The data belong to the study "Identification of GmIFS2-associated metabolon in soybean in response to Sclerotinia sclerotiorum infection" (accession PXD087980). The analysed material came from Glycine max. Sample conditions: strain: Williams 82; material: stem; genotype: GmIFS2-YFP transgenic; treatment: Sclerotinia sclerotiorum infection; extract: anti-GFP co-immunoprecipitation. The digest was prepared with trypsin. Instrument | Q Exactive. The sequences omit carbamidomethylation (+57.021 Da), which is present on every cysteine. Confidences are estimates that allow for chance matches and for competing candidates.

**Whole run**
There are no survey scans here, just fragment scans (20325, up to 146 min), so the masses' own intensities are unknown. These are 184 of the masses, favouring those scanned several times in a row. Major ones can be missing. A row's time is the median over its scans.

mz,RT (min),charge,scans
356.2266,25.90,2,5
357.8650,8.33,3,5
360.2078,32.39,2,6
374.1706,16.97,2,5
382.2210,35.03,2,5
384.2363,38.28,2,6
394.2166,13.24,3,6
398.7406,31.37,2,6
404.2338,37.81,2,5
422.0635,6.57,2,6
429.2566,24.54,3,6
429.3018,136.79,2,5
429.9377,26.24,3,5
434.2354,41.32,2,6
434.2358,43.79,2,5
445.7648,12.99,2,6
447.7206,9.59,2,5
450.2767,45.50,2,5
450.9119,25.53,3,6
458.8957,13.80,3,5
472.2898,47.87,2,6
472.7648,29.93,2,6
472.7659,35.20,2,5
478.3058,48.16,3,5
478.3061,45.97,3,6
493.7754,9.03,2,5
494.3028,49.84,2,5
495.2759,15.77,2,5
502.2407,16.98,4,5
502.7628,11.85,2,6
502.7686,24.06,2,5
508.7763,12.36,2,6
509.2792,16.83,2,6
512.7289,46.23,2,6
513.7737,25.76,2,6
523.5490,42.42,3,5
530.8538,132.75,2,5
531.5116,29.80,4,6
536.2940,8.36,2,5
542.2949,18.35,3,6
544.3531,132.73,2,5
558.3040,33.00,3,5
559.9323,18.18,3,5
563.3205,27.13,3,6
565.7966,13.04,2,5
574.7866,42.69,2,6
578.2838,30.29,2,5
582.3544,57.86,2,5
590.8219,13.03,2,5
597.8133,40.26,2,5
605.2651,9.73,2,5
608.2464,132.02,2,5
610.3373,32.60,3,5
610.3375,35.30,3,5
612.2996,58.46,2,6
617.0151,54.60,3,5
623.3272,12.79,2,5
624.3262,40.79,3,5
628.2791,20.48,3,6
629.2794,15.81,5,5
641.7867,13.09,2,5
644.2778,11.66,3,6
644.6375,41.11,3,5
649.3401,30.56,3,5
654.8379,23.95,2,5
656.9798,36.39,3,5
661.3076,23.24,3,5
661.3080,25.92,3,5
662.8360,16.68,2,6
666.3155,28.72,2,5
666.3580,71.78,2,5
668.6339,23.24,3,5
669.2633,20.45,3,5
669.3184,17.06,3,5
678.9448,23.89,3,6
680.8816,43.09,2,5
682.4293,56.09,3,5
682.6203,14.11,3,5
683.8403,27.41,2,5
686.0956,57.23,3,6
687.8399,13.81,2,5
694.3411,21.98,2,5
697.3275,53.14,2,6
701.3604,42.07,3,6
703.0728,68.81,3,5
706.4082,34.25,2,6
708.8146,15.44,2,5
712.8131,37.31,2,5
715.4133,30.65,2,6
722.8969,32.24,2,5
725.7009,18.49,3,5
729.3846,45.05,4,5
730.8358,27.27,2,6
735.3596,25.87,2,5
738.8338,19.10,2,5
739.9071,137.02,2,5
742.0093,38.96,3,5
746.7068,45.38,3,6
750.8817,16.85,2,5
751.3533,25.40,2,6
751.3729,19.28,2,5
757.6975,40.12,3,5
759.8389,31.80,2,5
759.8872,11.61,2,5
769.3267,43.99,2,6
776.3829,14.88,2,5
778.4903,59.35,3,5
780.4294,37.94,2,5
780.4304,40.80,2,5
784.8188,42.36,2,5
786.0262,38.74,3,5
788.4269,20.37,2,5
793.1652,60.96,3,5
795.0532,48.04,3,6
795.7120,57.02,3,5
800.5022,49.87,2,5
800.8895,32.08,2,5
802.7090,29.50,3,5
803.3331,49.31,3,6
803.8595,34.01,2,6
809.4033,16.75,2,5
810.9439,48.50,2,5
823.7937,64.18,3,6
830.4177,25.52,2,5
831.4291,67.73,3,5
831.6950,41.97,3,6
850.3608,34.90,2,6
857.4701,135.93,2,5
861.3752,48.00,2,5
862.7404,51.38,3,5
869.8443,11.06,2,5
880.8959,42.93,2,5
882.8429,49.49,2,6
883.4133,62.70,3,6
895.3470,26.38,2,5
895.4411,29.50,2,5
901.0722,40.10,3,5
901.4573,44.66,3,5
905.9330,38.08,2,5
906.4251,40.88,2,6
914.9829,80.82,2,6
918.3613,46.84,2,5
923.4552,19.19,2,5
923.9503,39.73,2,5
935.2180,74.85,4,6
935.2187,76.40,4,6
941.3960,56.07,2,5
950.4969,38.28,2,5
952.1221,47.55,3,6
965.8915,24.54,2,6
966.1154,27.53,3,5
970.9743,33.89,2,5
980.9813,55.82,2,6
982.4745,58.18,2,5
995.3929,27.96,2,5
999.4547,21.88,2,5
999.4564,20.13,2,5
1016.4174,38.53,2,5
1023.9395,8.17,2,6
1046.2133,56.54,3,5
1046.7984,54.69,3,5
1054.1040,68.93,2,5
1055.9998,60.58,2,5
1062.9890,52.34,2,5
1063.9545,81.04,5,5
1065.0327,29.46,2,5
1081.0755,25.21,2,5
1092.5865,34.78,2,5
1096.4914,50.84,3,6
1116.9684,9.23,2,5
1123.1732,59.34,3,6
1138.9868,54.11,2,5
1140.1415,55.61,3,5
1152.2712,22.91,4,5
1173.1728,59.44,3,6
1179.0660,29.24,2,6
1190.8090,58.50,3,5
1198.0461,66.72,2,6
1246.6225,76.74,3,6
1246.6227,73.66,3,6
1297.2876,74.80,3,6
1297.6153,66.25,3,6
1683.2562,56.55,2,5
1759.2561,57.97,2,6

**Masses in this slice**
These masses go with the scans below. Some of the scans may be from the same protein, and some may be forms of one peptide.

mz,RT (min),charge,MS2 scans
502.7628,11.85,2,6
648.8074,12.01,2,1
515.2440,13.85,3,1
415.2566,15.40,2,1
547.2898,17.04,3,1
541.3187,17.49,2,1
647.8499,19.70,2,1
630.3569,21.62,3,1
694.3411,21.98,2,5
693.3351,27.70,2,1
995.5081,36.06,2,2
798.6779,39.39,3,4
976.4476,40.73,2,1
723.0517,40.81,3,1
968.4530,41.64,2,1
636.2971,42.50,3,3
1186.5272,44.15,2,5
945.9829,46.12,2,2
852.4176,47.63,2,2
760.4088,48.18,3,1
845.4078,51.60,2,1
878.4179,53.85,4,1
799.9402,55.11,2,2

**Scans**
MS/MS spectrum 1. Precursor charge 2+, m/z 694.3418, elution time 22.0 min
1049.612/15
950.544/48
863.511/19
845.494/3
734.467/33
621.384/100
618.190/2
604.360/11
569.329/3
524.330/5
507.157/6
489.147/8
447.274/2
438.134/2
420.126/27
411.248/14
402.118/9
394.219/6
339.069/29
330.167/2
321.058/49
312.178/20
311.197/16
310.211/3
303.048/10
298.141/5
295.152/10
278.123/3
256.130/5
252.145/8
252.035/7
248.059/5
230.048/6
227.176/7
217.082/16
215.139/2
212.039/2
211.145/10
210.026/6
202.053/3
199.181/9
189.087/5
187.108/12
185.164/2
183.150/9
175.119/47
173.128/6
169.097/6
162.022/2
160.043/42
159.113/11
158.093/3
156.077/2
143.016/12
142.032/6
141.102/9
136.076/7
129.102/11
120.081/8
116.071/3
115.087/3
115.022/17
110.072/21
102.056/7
Fragment annotation: none
Rank 1: not identified

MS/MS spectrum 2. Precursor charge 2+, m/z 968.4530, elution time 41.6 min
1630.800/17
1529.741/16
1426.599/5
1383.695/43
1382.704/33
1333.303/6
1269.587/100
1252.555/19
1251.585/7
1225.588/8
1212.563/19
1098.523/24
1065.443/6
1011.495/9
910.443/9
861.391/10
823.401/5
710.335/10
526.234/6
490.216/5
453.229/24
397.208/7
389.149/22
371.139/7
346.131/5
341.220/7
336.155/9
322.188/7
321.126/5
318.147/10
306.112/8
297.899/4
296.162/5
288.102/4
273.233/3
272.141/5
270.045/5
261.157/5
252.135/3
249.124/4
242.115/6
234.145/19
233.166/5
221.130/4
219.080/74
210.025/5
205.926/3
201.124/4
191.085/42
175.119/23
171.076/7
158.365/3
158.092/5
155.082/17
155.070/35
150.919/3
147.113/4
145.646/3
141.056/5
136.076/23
Fragment annotation:
1269.587  y11
219.080  b2
191.085  a2
453.229  y3
1098.523  y9
175.119  y1
389.149  b4-H2O
1212.563  y10
1252.555  y11-NH3
155.082  b2-CH4SO
1630.800  y14
1529.741  y13
710.335  y5
318.147  int. STF-H2O
910.443  y7
336.155  int. STF
1011.495  y8
306.112  b3
1251.585  y11-H2O
322.188  y2
242.115  b3-CH4SO
158.092  y1-NH3
823.401  y6
288.102  b3-H2O
249.124  int. TF
221.130  int. TF-CO
201.124  int. SI
Rank 1: M(+15.99)ASTFIGNSTSIQEMFR [0.90]

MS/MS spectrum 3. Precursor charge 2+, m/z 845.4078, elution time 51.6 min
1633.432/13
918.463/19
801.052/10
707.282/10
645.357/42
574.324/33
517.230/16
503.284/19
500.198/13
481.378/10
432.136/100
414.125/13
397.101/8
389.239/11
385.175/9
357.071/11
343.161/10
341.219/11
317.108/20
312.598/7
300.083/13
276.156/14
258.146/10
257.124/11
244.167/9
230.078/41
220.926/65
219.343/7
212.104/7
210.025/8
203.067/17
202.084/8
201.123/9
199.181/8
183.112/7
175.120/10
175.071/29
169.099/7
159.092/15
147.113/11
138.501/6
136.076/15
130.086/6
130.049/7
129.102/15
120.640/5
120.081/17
Fragment annotation:
432.136  b4
645.357  y6
230.078  int. ND
574.324  y5
175.071  a2
317.108  b3
503.284  y4
918.463  y8
203.067  b2
129.102  y1-H2O
159.092  imm(W)
276.156  y2
300.083  b3-NH3
414.125  b4-H2O
147.113  y1
257.124  int. AAN
341.219  int. ILN
389.239  y3
258.146  y2-H2O
343.161  int. NDI
202.084  int. SN
130.086  y1-NH3
Rank 1: DSNDILNSWAANLEK [0.99]

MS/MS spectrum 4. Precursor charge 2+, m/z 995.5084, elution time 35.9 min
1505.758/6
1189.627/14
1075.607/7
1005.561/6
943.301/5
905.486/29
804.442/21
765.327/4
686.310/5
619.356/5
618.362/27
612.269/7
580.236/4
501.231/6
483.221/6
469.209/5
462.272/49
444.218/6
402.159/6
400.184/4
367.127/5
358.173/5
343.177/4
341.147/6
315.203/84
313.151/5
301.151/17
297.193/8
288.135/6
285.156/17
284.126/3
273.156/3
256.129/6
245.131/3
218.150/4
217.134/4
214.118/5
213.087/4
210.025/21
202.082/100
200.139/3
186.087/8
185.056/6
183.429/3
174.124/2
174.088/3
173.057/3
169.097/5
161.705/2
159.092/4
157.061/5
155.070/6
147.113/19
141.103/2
Fragment annotation:
202.082  b2
315.203  y3
462.272  y4
905.486  y8
618.362  y6
804.442  y7
147.113  y1
301.151  b3
285.156  int. VGQ
297.193  y3-H2O
186.087  int. GQ
185.056  b2-NH3
402.159  int. GQTD
288.135  int. TW
341.147  b4-NH3
214.118  int. NV
358.173  b4
169.097  int. PA
469.209  b5-NH3
400.184  int. DVNA
217.134  int. FP-CO
159.092  imm(W)
343.177  int. WGV
218.150  y2
273.156  a3
245.131  int. FP
284.126  b3-NH3
174.088  a2
200.139  y2-H2O
141.103  int. PA-CO
Rank 1: SNVGQTDVNAVTWGVFPAK [0.99]

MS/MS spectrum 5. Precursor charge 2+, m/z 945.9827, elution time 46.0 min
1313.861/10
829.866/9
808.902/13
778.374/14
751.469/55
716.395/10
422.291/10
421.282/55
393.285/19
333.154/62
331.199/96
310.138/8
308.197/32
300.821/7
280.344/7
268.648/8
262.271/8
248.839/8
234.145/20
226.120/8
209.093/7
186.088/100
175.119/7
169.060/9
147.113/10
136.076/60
Fragment annotation:
186.088  b2
331.199  y3
333.154  b3
751.469  y7
421.282  int. PPLI
308.197  int. PPL
234.145  y2
147.113  y1
169.060  b2-NH3
Rank 1: ANFLSSEDFEPPLIPSK [0.90]

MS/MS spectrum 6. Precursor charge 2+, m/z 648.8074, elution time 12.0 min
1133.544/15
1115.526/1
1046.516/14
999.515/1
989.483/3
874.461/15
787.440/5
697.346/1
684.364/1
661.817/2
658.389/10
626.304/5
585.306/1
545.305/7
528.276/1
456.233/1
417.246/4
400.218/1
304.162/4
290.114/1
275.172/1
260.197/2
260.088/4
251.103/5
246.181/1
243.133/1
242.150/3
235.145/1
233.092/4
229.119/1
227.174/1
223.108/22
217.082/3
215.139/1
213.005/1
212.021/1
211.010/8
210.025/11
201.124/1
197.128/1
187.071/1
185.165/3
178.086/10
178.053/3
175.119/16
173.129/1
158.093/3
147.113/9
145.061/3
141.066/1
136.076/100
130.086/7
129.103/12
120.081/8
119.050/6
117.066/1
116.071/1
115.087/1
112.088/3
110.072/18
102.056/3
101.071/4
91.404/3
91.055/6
Fragment annotation:
136.076  imm(Y)
223.108  a2
175.119  y1
1133.544  y10
874.461  y7
1046.516  y9
658.389  y5
545.305  y4
251.103  b2
417.246  y3
260.088  int. SGD
233.092  b2-H2O
101.071  imm(Q)
304.162  y2
102.056  imm(E)
989.483  y8
217.082  int. SE
112.088  imm(R-NH3)
145.061  int. SG
242.150  int. LQ
158.093  y1-NH3
290.114  b3-H2O
117.066  int. SG-CO
215.139  int. EL-CO
528.276  y4-NH3
400.218  y3-NH3
1115.526  y10-H2O
243.133  int. EL
Rank 1: YSGDSELQLER [0.99]

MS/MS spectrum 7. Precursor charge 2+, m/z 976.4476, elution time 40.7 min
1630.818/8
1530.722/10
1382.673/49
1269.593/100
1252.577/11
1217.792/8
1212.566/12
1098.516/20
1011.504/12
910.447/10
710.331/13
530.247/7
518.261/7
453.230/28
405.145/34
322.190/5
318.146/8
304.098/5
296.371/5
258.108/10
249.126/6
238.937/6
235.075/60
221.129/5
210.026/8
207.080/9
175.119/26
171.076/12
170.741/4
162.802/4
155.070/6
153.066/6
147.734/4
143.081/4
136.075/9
Fragment annotation:
1269.593  y11
235.075  b2
1382.673  y12
405.145  b4-H2O
453.230  y3
175.119  y1
1098.516  y9
710.331  y5
171.076  b2-CH4SO
1011.504  y8
1212.566  y10
1252.577  y11-NH3
258.108  b3-CH4SO
910.447  y7
207.080  a2
1630.818  y14
249.126  int. TF
221.129  int. TF-CO
304.098  b3-H2O
322.190  y2
Rank 1: M(+15.99)SSTFIGNSTSIQEMFR [0.99]

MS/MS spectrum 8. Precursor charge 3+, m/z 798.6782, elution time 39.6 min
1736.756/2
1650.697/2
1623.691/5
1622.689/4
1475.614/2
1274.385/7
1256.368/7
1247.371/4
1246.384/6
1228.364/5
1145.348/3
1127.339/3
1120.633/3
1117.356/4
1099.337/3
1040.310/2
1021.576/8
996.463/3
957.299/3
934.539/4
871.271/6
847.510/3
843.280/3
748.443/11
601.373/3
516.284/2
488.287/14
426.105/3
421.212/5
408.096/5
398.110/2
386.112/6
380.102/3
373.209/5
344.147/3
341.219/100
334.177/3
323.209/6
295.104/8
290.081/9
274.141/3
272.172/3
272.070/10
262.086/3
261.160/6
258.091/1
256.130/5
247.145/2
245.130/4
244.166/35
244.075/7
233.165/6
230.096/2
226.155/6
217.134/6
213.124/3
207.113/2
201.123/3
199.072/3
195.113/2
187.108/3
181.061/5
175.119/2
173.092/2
Fragment annotation:
341.219  y3
244.166  y2
488.287  y4
748.443  y6
1021.576  y9
1256.368  b11-H2O
244.075  int. CT-H2O
1274.385  b11
1246.384  a11
226.155  y2-H2O
323.209  y3-H2O
233.165  int. FI-CO
261.160  int. FI
217.134  int. FP-CO
373.209  int. VSSV
408.096  b3-H2O
256.130  int. VSS-H2O
421.212  int. SSVF
245.130  int. FP
1117.356  a10
934.539  y8
1127.339  b10-H2O
334.177  int. SVF
274.141  int. VSS
1120.633  y10
847.510  y7
187.108  int. VS
426.105  b3
262.086  int. CT
601.373  y5
1145.348  b10
1040.310  b9-H2O
398.110  a3
247.145  int. VF
195.113  int. PP
230.096  int. PC-CO
258.091  int. PC
Rank 1: ECNPCGCTGSEVSSVFIFPPK, carrying a sodium ion in place of a proton (+21.982 Da) at an undetermined site [0.90]

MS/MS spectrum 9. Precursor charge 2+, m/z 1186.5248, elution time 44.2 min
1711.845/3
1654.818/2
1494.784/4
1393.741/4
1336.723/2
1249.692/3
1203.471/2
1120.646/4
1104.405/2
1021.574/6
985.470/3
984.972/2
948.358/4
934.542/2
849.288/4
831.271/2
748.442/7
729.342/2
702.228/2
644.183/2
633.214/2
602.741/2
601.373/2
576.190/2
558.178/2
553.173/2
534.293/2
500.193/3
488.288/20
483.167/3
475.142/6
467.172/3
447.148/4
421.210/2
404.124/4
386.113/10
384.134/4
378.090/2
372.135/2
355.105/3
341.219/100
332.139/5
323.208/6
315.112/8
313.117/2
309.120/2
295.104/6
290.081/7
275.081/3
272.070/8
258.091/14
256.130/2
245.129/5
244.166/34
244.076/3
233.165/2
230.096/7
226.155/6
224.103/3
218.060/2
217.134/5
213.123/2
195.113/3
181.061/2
Relative to scan 8, the neutral mass is about 21.98 Da lighter. Shared peaks include that scan's y2, y3, y4, y5, y6, y8, y9 and y10. Shifted by that mass: that scan's b3 to 404.124.
Fragment annotation:
341.219  y3
244.166  y2
488.288  y4
258.091  int. PC
386.113  b3-H2O
315.112  int. PCG
272.070  b2-H2O
290.081  b2
230.096  int. PC-CO
748.442  y6
1021.574  y9
226.155  y2-H2O
323.208  y3-H2O
475.142  int. PCGC
245.129  int. FP
217.134  int. FP-CO
1393.741  y13
1494.784  y14
404.124  b3
1120.646  y10
483.167  b4-H2O
985.470  y18 2+ M+1
1711.845  y16
195.113  int. PP
1249.692  y11
275.081  int. CN
378.090  int. CGC
601.373  y5
984.972  y18 2+
372.135  int. CNP
421.210  int. SSVF
576.190  int. PCGCT
934.542  y8
218.060  int. CG
644.183  b5-NH3
1336.723  y12
1654.818  y15
633.214  int. PCGCTG
Rank 1: ECNPCGCTGSEVSSVFIFPPK [0.99]

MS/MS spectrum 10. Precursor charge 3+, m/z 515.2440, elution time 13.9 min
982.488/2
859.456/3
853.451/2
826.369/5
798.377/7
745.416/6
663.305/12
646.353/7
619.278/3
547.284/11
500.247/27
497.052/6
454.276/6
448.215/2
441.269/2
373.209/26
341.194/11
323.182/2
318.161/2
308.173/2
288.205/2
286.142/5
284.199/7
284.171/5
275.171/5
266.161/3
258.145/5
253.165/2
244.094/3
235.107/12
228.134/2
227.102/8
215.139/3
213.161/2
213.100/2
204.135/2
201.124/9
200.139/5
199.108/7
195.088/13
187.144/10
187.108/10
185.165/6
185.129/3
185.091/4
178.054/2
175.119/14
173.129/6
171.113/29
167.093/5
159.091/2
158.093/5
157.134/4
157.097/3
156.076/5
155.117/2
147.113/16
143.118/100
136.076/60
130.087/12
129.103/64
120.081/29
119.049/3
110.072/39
Fragment annotation:
129.103  y1-H2O
136.076  imm(Y)
500.247  b4
373.209  y3
147.113  y1
130.087  y1-NH3
663.305  b5
187.108  y3 2+
798.377  a6
258.145  y2-H2O
826.369  b6
619.278  y5
253.165  b2-NH3
Rank 1: LRDDYYVMDPEK [0.99]

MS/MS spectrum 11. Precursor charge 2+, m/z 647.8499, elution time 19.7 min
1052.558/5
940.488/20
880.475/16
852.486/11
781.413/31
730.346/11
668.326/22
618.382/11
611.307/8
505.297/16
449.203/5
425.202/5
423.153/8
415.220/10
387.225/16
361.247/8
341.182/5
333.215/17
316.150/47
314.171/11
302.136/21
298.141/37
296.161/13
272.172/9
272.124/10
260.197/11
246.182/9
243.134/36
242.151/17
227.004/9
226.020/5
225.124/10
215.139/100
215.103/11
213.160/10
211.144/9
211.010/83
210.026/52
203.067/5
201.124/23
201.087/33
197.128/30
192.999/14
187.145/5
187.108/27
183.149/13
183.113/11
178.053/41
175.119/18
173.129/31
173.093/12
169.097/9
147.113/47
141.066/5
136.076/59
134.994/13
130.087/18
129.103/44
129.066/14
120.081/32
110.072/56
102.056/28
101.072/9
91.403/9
Fragment annotation:
136.076  imm(Y)
316.150  b3
147.113  y1
129.103  y1-H2O
298.141  b3-H2O
173.129  a2
781.413  y7
201.124  b2
668.326  y6
302.136  int. SDV
130.087  y1-NH3
333.215  y3
880.475  y8
387.225  a4
183.113  b2-H2O
314.171  int. DVV
415.220  b4
246.182  y2
611.307  y5
423.153  int. GYDS
449.203  int. LGYD
Rank 1: LSDVVLGYDSVK [0.99]

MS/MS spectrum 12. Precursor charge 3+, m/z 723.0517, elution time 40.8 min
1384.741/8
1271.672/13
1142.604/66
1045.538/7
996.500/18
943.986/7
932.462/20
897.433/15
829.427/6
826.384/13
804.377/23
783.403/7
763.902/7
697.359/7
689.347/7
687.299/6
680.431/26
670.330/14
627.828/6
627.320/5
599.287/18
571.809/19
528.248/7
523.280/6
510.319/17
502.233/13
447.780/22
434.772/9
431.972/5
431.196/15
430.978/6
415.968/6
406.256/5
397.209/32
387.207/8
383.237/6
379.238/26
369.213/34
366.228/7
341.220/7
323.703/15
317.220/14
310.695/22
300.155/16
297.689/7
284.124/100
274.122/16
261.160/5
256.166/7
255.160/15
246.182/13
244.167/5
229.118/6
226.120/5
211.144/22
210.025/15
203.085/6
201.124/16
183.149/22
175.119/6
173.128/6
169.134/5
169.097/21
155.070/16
Fragment annotation:
284.124  int. PAD
1142.604  y10
369.213  a4
397.209  b4
804.377  y7
183.149  a2
211.144  b2
932.462  y8
571.809  y10 2+
599.287  int. PADIMA
274.122  int. MAA
300.155  int. ADI
431.196  int. ADIM
317.220  y3
246.182  y2
1271.672  y11
1384.741  y12
387.207  int. IMAA
1045.538  y9
256.166  int. AAL
763.902  y14 2+
528.248  int. PADIM
783.403  b8
689.347  y6
829.427  y15 2+
523.280  y9 2+
627.320  y11-H2O 2+
Rank 1: IPADIMAALEPIKDNEEAVK [0.99]

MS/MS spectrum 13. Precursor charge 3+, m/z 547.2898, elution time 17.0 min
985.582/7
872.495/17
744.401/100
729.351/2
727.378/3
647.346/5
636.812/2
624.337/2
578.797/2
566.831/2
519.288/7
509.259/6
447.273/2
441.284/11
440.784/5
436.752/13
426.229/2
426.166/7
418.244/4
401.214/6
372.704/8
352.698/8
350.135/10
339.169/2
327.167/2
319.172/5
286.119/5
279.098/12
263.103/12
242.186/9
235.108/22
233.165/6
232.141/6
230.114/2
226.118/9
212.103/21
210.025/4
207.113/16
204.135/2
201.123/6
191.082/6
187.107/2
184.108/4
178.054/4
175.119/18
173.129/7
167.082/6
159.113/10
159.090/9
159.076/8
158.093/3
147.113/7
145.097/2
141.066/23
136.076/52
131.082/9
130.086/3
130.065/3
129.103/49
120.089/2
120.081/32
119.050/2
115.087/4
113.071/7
Fragment annotation:
744.401  y7
136.076  imm(Y)
120.081  imm(F)
141.066  b2-H2O
235.108  int. AY
212.103  b3-H2O
175.119  y1
872.495  y8
207.113  int. AY-CO
436.752  y8 2+
263.103  int. DF
279.098  int. YD
350.135  int. AYD
242.186  int. LK
226.118  int. PQ
131.082  a2
159.076  b2
372.704  y7 2+
426.166  int. YDF
519.288  y5
173.129  int. TV-CO
985.582  y9
201.123  int. TV
401.214  y4-NH3
647.346  y6
319.172  y3
418.244  y4
158.093  y1-NH3
727.378  y7-NH3
566.831  y10 2+
327.167  int. PQT
624.337  y11 2+
230.114  b3
Rank 1: GTAYDFLKPQTVGSR [0.99]

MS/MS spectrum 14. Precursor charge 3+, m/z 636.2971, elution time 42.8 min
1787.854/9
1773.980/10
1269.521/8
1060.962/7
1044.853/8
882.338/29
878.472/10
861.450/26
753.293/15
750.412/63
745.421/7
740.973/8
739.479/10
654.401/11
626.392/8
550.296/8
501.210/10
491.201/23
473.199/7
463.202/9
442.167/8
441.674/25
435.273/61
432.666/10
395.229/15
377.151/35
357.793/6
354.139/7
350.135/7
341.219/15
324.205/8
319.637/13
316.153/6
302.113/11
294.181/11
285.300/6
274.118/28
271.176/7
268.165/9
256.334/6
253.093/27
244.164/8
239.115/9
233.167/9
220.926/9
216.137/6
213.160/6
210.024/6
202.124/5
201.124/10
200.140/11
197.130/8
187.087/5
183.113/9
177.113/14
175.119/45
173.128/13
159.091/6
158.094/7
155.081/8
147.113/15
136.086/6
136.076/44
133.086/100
Fragment annotation:
750.412  y6
435.273  y3
175.119  y1
377.151  b6 2+
882.338  b7
253.093  b2
861.450  y7-NH3
441.674  b7 2+
491.201  b4
753.293  b6
319.637  b5 2+
173.128  int. IS-CO
432.666  b7-H2O 2+
501.210  int. THFD
201.124  int. IS
878.472  y7
463.202  a4
239.115  int. HT
183.113  int. IS-H2O
550.296  y4
350.135  int. SDF
271.176  y2-NH3
354.139  b3
158.094  y1-NH3
Rank 1: DHTHFDEFQISDFLR [0.99]

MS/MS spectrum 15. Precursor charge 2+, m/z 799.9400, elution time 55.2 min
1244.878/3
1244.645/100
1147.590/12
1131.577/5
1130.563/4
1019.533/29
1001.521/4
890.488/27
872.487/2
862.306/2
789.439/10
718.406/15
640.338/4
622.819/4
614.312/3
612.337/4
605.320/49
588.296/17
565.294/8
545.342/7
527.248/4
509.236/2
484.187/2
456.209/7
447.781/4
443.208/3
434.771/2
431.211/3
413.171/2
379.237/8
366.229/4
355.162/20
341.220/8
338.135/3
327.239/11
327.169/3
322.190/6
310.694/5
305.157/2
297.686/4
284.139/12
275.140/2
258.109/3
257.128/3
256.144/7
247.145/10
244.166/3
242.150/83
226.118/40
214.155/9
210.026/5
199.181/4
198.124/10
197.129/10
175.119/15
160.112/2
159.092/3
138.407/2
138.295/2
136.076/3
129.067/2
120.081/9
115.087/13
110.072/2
Fragment annotation:
1244.645  y10
242.150  b3
605.320  y4
226.118  int. PQ
1019.533  y8
890.488  y7
355.162  int. PQE
588.296  y4-NH3
175.119  y1
718.406  y5
284.139  int. PW
1147.590  y9
789.439  y6
198.124  int. PQ-CO
120.081  imm(F)
214.155  a3
565.294  y9-H2O 2+
256.144  int. PW-CO
456.209  int. PQET
322.190  y2
1001.521  y8-H2O
527.248  int. PQETA
1130.563  y9-NH3
622.819  y10 2+
159.092  imm(W)
431.211  int. PWF
258.109  int. QE
614.312  y10-NH3 2+
872.487  y7-H2O
129.067  b2
305.157  y2-NH3
Rank 1: AGLIPQETALPWFR [0.99]

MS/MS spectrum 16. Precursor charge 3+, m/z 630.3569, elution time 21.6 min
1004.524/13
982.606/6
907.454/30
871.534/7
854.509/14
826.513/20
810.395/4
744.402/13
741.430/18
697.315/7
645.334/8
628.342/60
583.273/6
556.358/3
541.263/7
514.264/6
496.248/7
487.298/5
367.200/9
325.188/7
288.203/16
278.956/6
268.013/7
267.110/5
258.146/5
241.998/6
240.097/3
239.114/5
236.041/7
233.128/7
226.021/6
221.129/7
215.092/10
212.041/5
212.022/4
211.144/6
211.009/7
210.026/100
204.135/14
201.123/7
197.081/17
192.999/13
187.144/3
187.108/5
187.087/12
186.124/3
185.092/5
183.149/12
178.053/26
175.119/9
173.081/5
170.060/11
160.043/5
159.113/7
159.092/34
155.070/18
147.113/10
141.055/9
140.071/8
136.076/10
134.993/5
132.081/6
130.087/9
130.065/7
Fragment annotation:
628.342  b6
907.454  y8
826.513  a8
741.430  b7
854.509  b8
204.135  y2
136.076  imm(Y)
147.113  y1
367.200  y3
130.087  y1-NH3
697.315  y6
541.263  int. PLNSE
325.188  int. PLN
982.606  b9
583.273  y5
187.108  y2-NH3
810.395  y7
186.124  y2-H2O
Rank 1: RTVVGDLLKPLNSEYGK [0.99]

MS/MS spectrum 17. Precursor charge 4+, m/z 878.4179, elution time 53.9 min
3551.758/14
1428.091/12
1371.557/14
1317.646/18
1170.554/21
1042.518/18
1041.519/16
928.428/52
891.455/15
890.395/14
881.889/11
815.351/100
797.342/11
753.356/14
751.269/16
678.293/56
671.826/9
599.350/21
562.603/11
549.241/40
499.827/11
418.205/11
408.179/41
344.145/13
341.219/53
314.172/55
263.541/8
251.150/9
Fragment annotation:
815.351  y6
678.293  y5
314.172  b3
928.428  y7
408.179  y6 2+
549.241  y4
1170.554  y9
1042.518  y8 M+1
1317.646  y10
1041.519  y8
344.145  int. VED
418.205  y3
797.342  y6-H2O
251.150  int. HL
Rank 1: DVVVSHLDSGRPVDDEGVEDAFELLHEMNER at M+2 [0.90]

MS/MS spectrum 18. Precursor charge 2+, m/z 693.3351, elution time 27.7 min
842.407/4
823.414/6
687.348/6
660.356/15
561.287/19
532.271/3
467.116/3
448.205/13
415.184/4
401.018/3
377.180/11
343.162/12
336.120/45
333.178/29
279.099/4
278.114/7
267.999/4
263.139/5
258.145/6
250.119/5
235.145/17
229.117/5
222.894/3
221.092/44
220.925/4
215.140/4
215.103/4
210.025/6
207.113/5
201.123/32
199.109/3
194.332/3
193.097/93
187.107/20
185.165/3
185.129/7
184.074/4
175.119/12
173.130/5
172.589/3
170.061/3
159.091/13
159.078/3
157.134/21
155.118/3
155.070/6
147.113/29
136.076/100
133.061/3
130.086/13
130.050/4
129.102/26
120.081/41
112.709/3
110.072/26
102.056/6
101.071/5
Fragment annotation:
136.076  imm(Y)
193.097  a2
336.120  b3
221.092  b2
201.123  int. DI-CO
147.113  y1
333.178  y3
129.102  y1-H2O
561.287  y5
235.145  int. YV-CO
660.356  y6
130.086  y1-NH3
448.205  y4
343.162  int. DIN
377.180  int. NYV
278.114  int. NY
258.145  y2-H2O
102.056  imm(E)
823.414  y7
263.139  int. YV
250.119  int. NY-CO
229.117  int. DI
415.184  int. LDGE
279.099  int. YD
Rank 1: GYDINYVLDGEK [0.80]; alternatively GYDINYVIDGEK [0.20]

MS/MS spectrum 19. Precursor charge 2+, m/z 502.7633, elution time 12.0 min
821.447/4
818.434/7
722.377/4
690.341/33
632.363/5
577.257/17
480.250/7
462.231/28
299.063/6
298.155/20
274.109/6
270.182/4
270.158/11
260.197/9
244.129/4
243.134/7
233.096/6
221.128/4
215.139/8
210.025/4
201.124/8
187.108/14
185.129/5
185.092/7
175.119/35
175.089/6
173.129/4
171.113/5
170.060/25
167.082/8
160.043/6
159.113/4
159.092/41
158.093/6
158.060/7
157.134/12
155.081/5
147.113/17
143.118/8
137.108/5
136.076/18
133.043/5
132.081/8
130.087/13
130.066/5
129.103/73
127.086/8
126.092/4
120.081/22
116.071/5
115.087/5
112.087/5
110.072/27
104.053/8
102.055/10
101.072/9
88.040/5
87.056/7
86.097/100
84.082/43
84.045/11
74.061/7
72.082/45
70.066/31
Fragment annotation:
86.097  imm(L/I)
84.082  imm(K-NH3)
159.092  imm(W)
175.119  y1
690.341  y6
462.231  y4
298.155  b2-NH3
577.257  y5
84.045  imm(E-H2O)
102.055  imm(E)
74.061  imm(T)
818.434  y7
158.093  y1-NH3
88.040  imm(D)
112.087  imm(R-NH3)
Rank 1: WKIDGTER [0.90]

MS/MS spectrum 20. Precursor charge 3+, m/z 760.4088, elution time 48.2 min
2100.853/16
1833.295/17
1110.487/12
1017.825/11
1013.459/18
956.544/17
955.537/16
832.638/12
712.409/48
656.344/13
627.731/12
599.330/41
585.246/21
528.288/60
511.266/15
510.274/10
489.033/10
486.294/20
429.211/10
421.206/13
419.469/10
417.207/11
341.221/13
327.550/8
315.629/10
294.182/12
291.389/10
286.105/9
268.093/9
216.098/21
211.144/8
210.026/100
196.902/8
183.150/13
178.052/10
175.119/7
Fragment annotation:
528.288  y5
712.409  y7
599.330  y6
216.098  b2
1013.459  b10
956.544  y10 M+1
955.537  y10
511.266  y5-NH3
429.211  b4
175.119  y1
Rank 1: TNVNPSEVGDIVVGSVLAPGAQR [0.90]

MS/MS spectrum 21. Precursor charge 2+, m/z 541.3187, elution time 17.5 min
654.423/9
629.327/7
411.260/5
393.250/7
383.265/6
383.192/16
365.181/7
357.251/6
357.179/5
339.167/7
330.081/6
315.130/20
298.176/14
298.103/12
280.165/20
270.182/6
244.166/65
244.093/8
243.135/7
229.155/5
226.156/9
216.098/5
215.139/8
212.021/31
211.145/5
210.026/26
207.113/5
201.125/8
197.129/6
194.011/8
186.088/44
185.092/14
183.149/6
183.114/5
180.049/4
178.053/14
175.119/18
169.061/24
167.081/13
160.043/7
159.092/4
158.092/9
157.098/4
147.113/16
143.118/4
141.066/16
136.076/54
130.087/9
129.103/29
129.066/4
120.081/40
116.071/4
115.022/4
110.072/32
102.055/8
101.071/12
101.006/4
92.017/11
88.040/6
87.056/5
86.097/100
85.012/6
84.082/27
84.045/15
Fragment annotation:
86.097  imm(L/I)
244.166  y2
186.088  b2
129.103  y1-H2O
84.082  imm(K-NH3)
169.061  b2-NH3
280.165  int. LPS-H2O
315.130  b3
147.113  y1
84.045  imm(E-H2O)
298.176  int. LPS
298.103  b3-NH3
158.092  a2
226.156  y2-H2O
654.423  y6
130.087  y1-NH3
102.055  imm(E)
339.167  int. NEI-H2O
357.251  y3
87.056  imm(N)
357.179  int. NEI
411.260  int. ILPS
Rank 1: ANEILPSIPK [0.99]

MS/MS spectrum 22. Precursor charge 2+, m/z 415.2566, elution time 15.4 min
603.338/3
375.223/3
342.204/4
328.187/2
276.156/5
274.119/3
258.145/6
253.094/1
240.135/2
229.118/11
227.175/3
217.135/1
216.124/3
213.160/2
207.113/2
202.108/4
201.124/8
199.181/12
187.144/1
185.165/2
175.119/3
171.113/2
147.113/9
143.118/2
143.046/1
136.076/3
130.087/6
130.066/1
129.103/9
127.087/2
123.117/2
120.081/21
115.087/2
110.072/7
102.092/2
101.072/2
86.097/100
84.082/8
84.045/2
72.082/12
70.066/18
Fragment annotation:
86.097  imm(L/I)
72.082  imm(V)
199.181  a2
229.118  int. LD
147.113  y1
129.103  y1-H2O
201.124  int. LD-CO
84.082  imm(K-NH3)
258.145  y2-H2O
130.087  y1-NH3
276.156  y2
342.204  b3
375.223  y3
603.338  y5
227.175  b2
84.045  imm(E-H2O)
185.165  int. LV-CO
328.187  int. DLV
213.160  int. LV
Rank 1: LLDLVEK [0.60]; alternatively anything else [0.40]

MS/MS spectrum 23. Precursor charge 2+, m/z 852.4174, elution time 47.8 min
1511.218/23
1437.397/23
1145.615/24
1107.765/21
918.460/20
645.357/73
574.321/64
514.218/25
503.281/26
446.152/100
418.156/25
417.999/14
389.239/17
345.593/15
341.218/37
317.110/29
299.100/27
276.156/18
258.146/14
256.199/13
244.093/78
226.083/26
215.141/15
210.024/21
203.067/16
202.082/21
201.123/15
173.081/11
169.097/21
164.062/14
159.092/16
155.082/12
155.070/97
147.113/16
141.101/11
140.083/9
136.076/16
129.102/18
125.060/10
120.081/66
Fragment annotation:
446.152  b4
244.093  int. NE
645.357  y6
574.321  y5
341.218  int. ILN
317.110  b3
299.100  b3-H2O
226.083  int. NE-H2O
503.281  y4
418.156  a4
1145.615  y10
202.082  int. SN
918.460  y8
276.156  y2
129.102  y1-H2O
389.239  y3
159.092  imm(W)
203.067  b2
147.113  y1
258.146  y2-H2O
Rank 1: DSNEILNSWAANLEK [0.99]

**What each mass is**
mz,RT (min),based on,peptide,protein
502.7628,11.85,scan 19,WKIDGTER,-
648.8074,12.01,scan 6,YSGDSELQLER,TUBB
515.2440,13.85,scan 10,LRDDYYVMDPEK,GAD
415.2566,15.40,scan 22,LLDLVEK (uncertain),"PCI domain-containing protein (I1KTD4), if the peptide is right"
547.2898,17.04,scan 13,GTAYDFLKPQTVGSR,Aldose 1-epimerase (I1L5Z2)
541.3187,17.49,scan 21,ANEILPSIPK,Coatomer subunit beta' (K7M3V5)
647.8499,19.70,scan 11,LSDVVLGYDSVK,Aldose 1-epimerase (I1L5Z2)
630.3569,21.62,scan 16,RTVVGDLLKPLNSEYGK,psbH
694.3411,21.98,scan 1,unassigned,-
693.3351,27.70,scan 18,GYDINYVLDGEK (I or L uncertain),Aldose 1-epimerase (I1L5Z2)
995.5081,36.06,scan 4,SNVGQTDVNAVTWGVFPAK,Methylenetetrahydrofolate reductase (I1JZE1)
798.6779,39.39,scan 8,ECNPCGCTGSEVSSVFIFPPK with a sodium ion in place of a proton (+21.982 Da); the site is not settled,-
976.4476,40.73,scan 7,M(+15.99)SSTFIGNSTSIQEMFR,a variant or close relative of TUBB
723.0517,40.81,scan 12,IPADIMAALEPIKDNEEAVK,Methylenetetrahydrofolate reductase (I1JZE1)
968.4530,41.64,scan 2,M(+15.99)ASTFIGNSTSIQEMFR,TUBB (or a close relative)
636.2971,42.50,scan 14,DHTHFDEFQISDFLR,GAD
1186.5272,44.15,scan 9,ECNPCGCTGSEVSSVFIFPPK,-
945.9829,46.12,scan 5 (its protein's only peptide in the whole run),ANFLSSEDFEPPLIPSK,Calnexin homolog (Q39817) (rests on one peptide)
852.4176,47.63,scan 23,DSNEILNSWAANLEK,a variant or close relative of PCI domain-containing protein (I1KTD4)
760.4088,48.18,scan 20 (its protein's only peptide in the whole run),TNVNPSEVGDIVVGSVLAPGAQR,acetyl-CoA C-acyltransferase (B0M1A9) (rests on one peptide)
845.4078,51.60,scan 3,DSNDILNSWAANLEK,PCI domain-containing protein (I1KTD4)
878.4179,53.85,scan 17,DVVVSHLDSGRPVDDEGVEDAFELLHEMNER at M+2,Coatomer subunit beta' (K7M3V5)
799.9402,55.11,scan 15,AGLIPQETALPWFR,"Chlorophyll a-b binding protein, chloroplastic (I1M657)"

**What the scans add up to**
- Scans 2, 6 and 7: 3 peptides of Tubulin beta chain (TUBB, P28551) or of its close relatives.
- Scans 3 and 23: 2 peptides of PCI domain-containing protein (LOC100791893, I1KTD4) or of its close relatives. Scan 22 may belong here too.
- Scans 4 and 12: 2 peptides of Methylenetetrahydrofolate reductase (LOC100782073, I1JZE1). These scans cover residues 242-261 and 507-525 of its 596 residues.
- Scans 10 and 14: 2 peptides of Glutamate decarboxylase (GAD, A8C8H5). These scans cover residues 183-194 and 382-396 of its 503 residues.
- Scans 11, 13 and 18: 3 peptides of Aldose 1-epimerase (LOC100798975, I1L5Z2). These scans cover residues 65-76, 239-253 and 262-273 of its 371 residues.
- Scans 17 and 21: 2 peptides of Coatomer subunit beta' (LOC100815780, K7M3V5). These scans cover residues 494-524 and 607-616 of its 920 residues.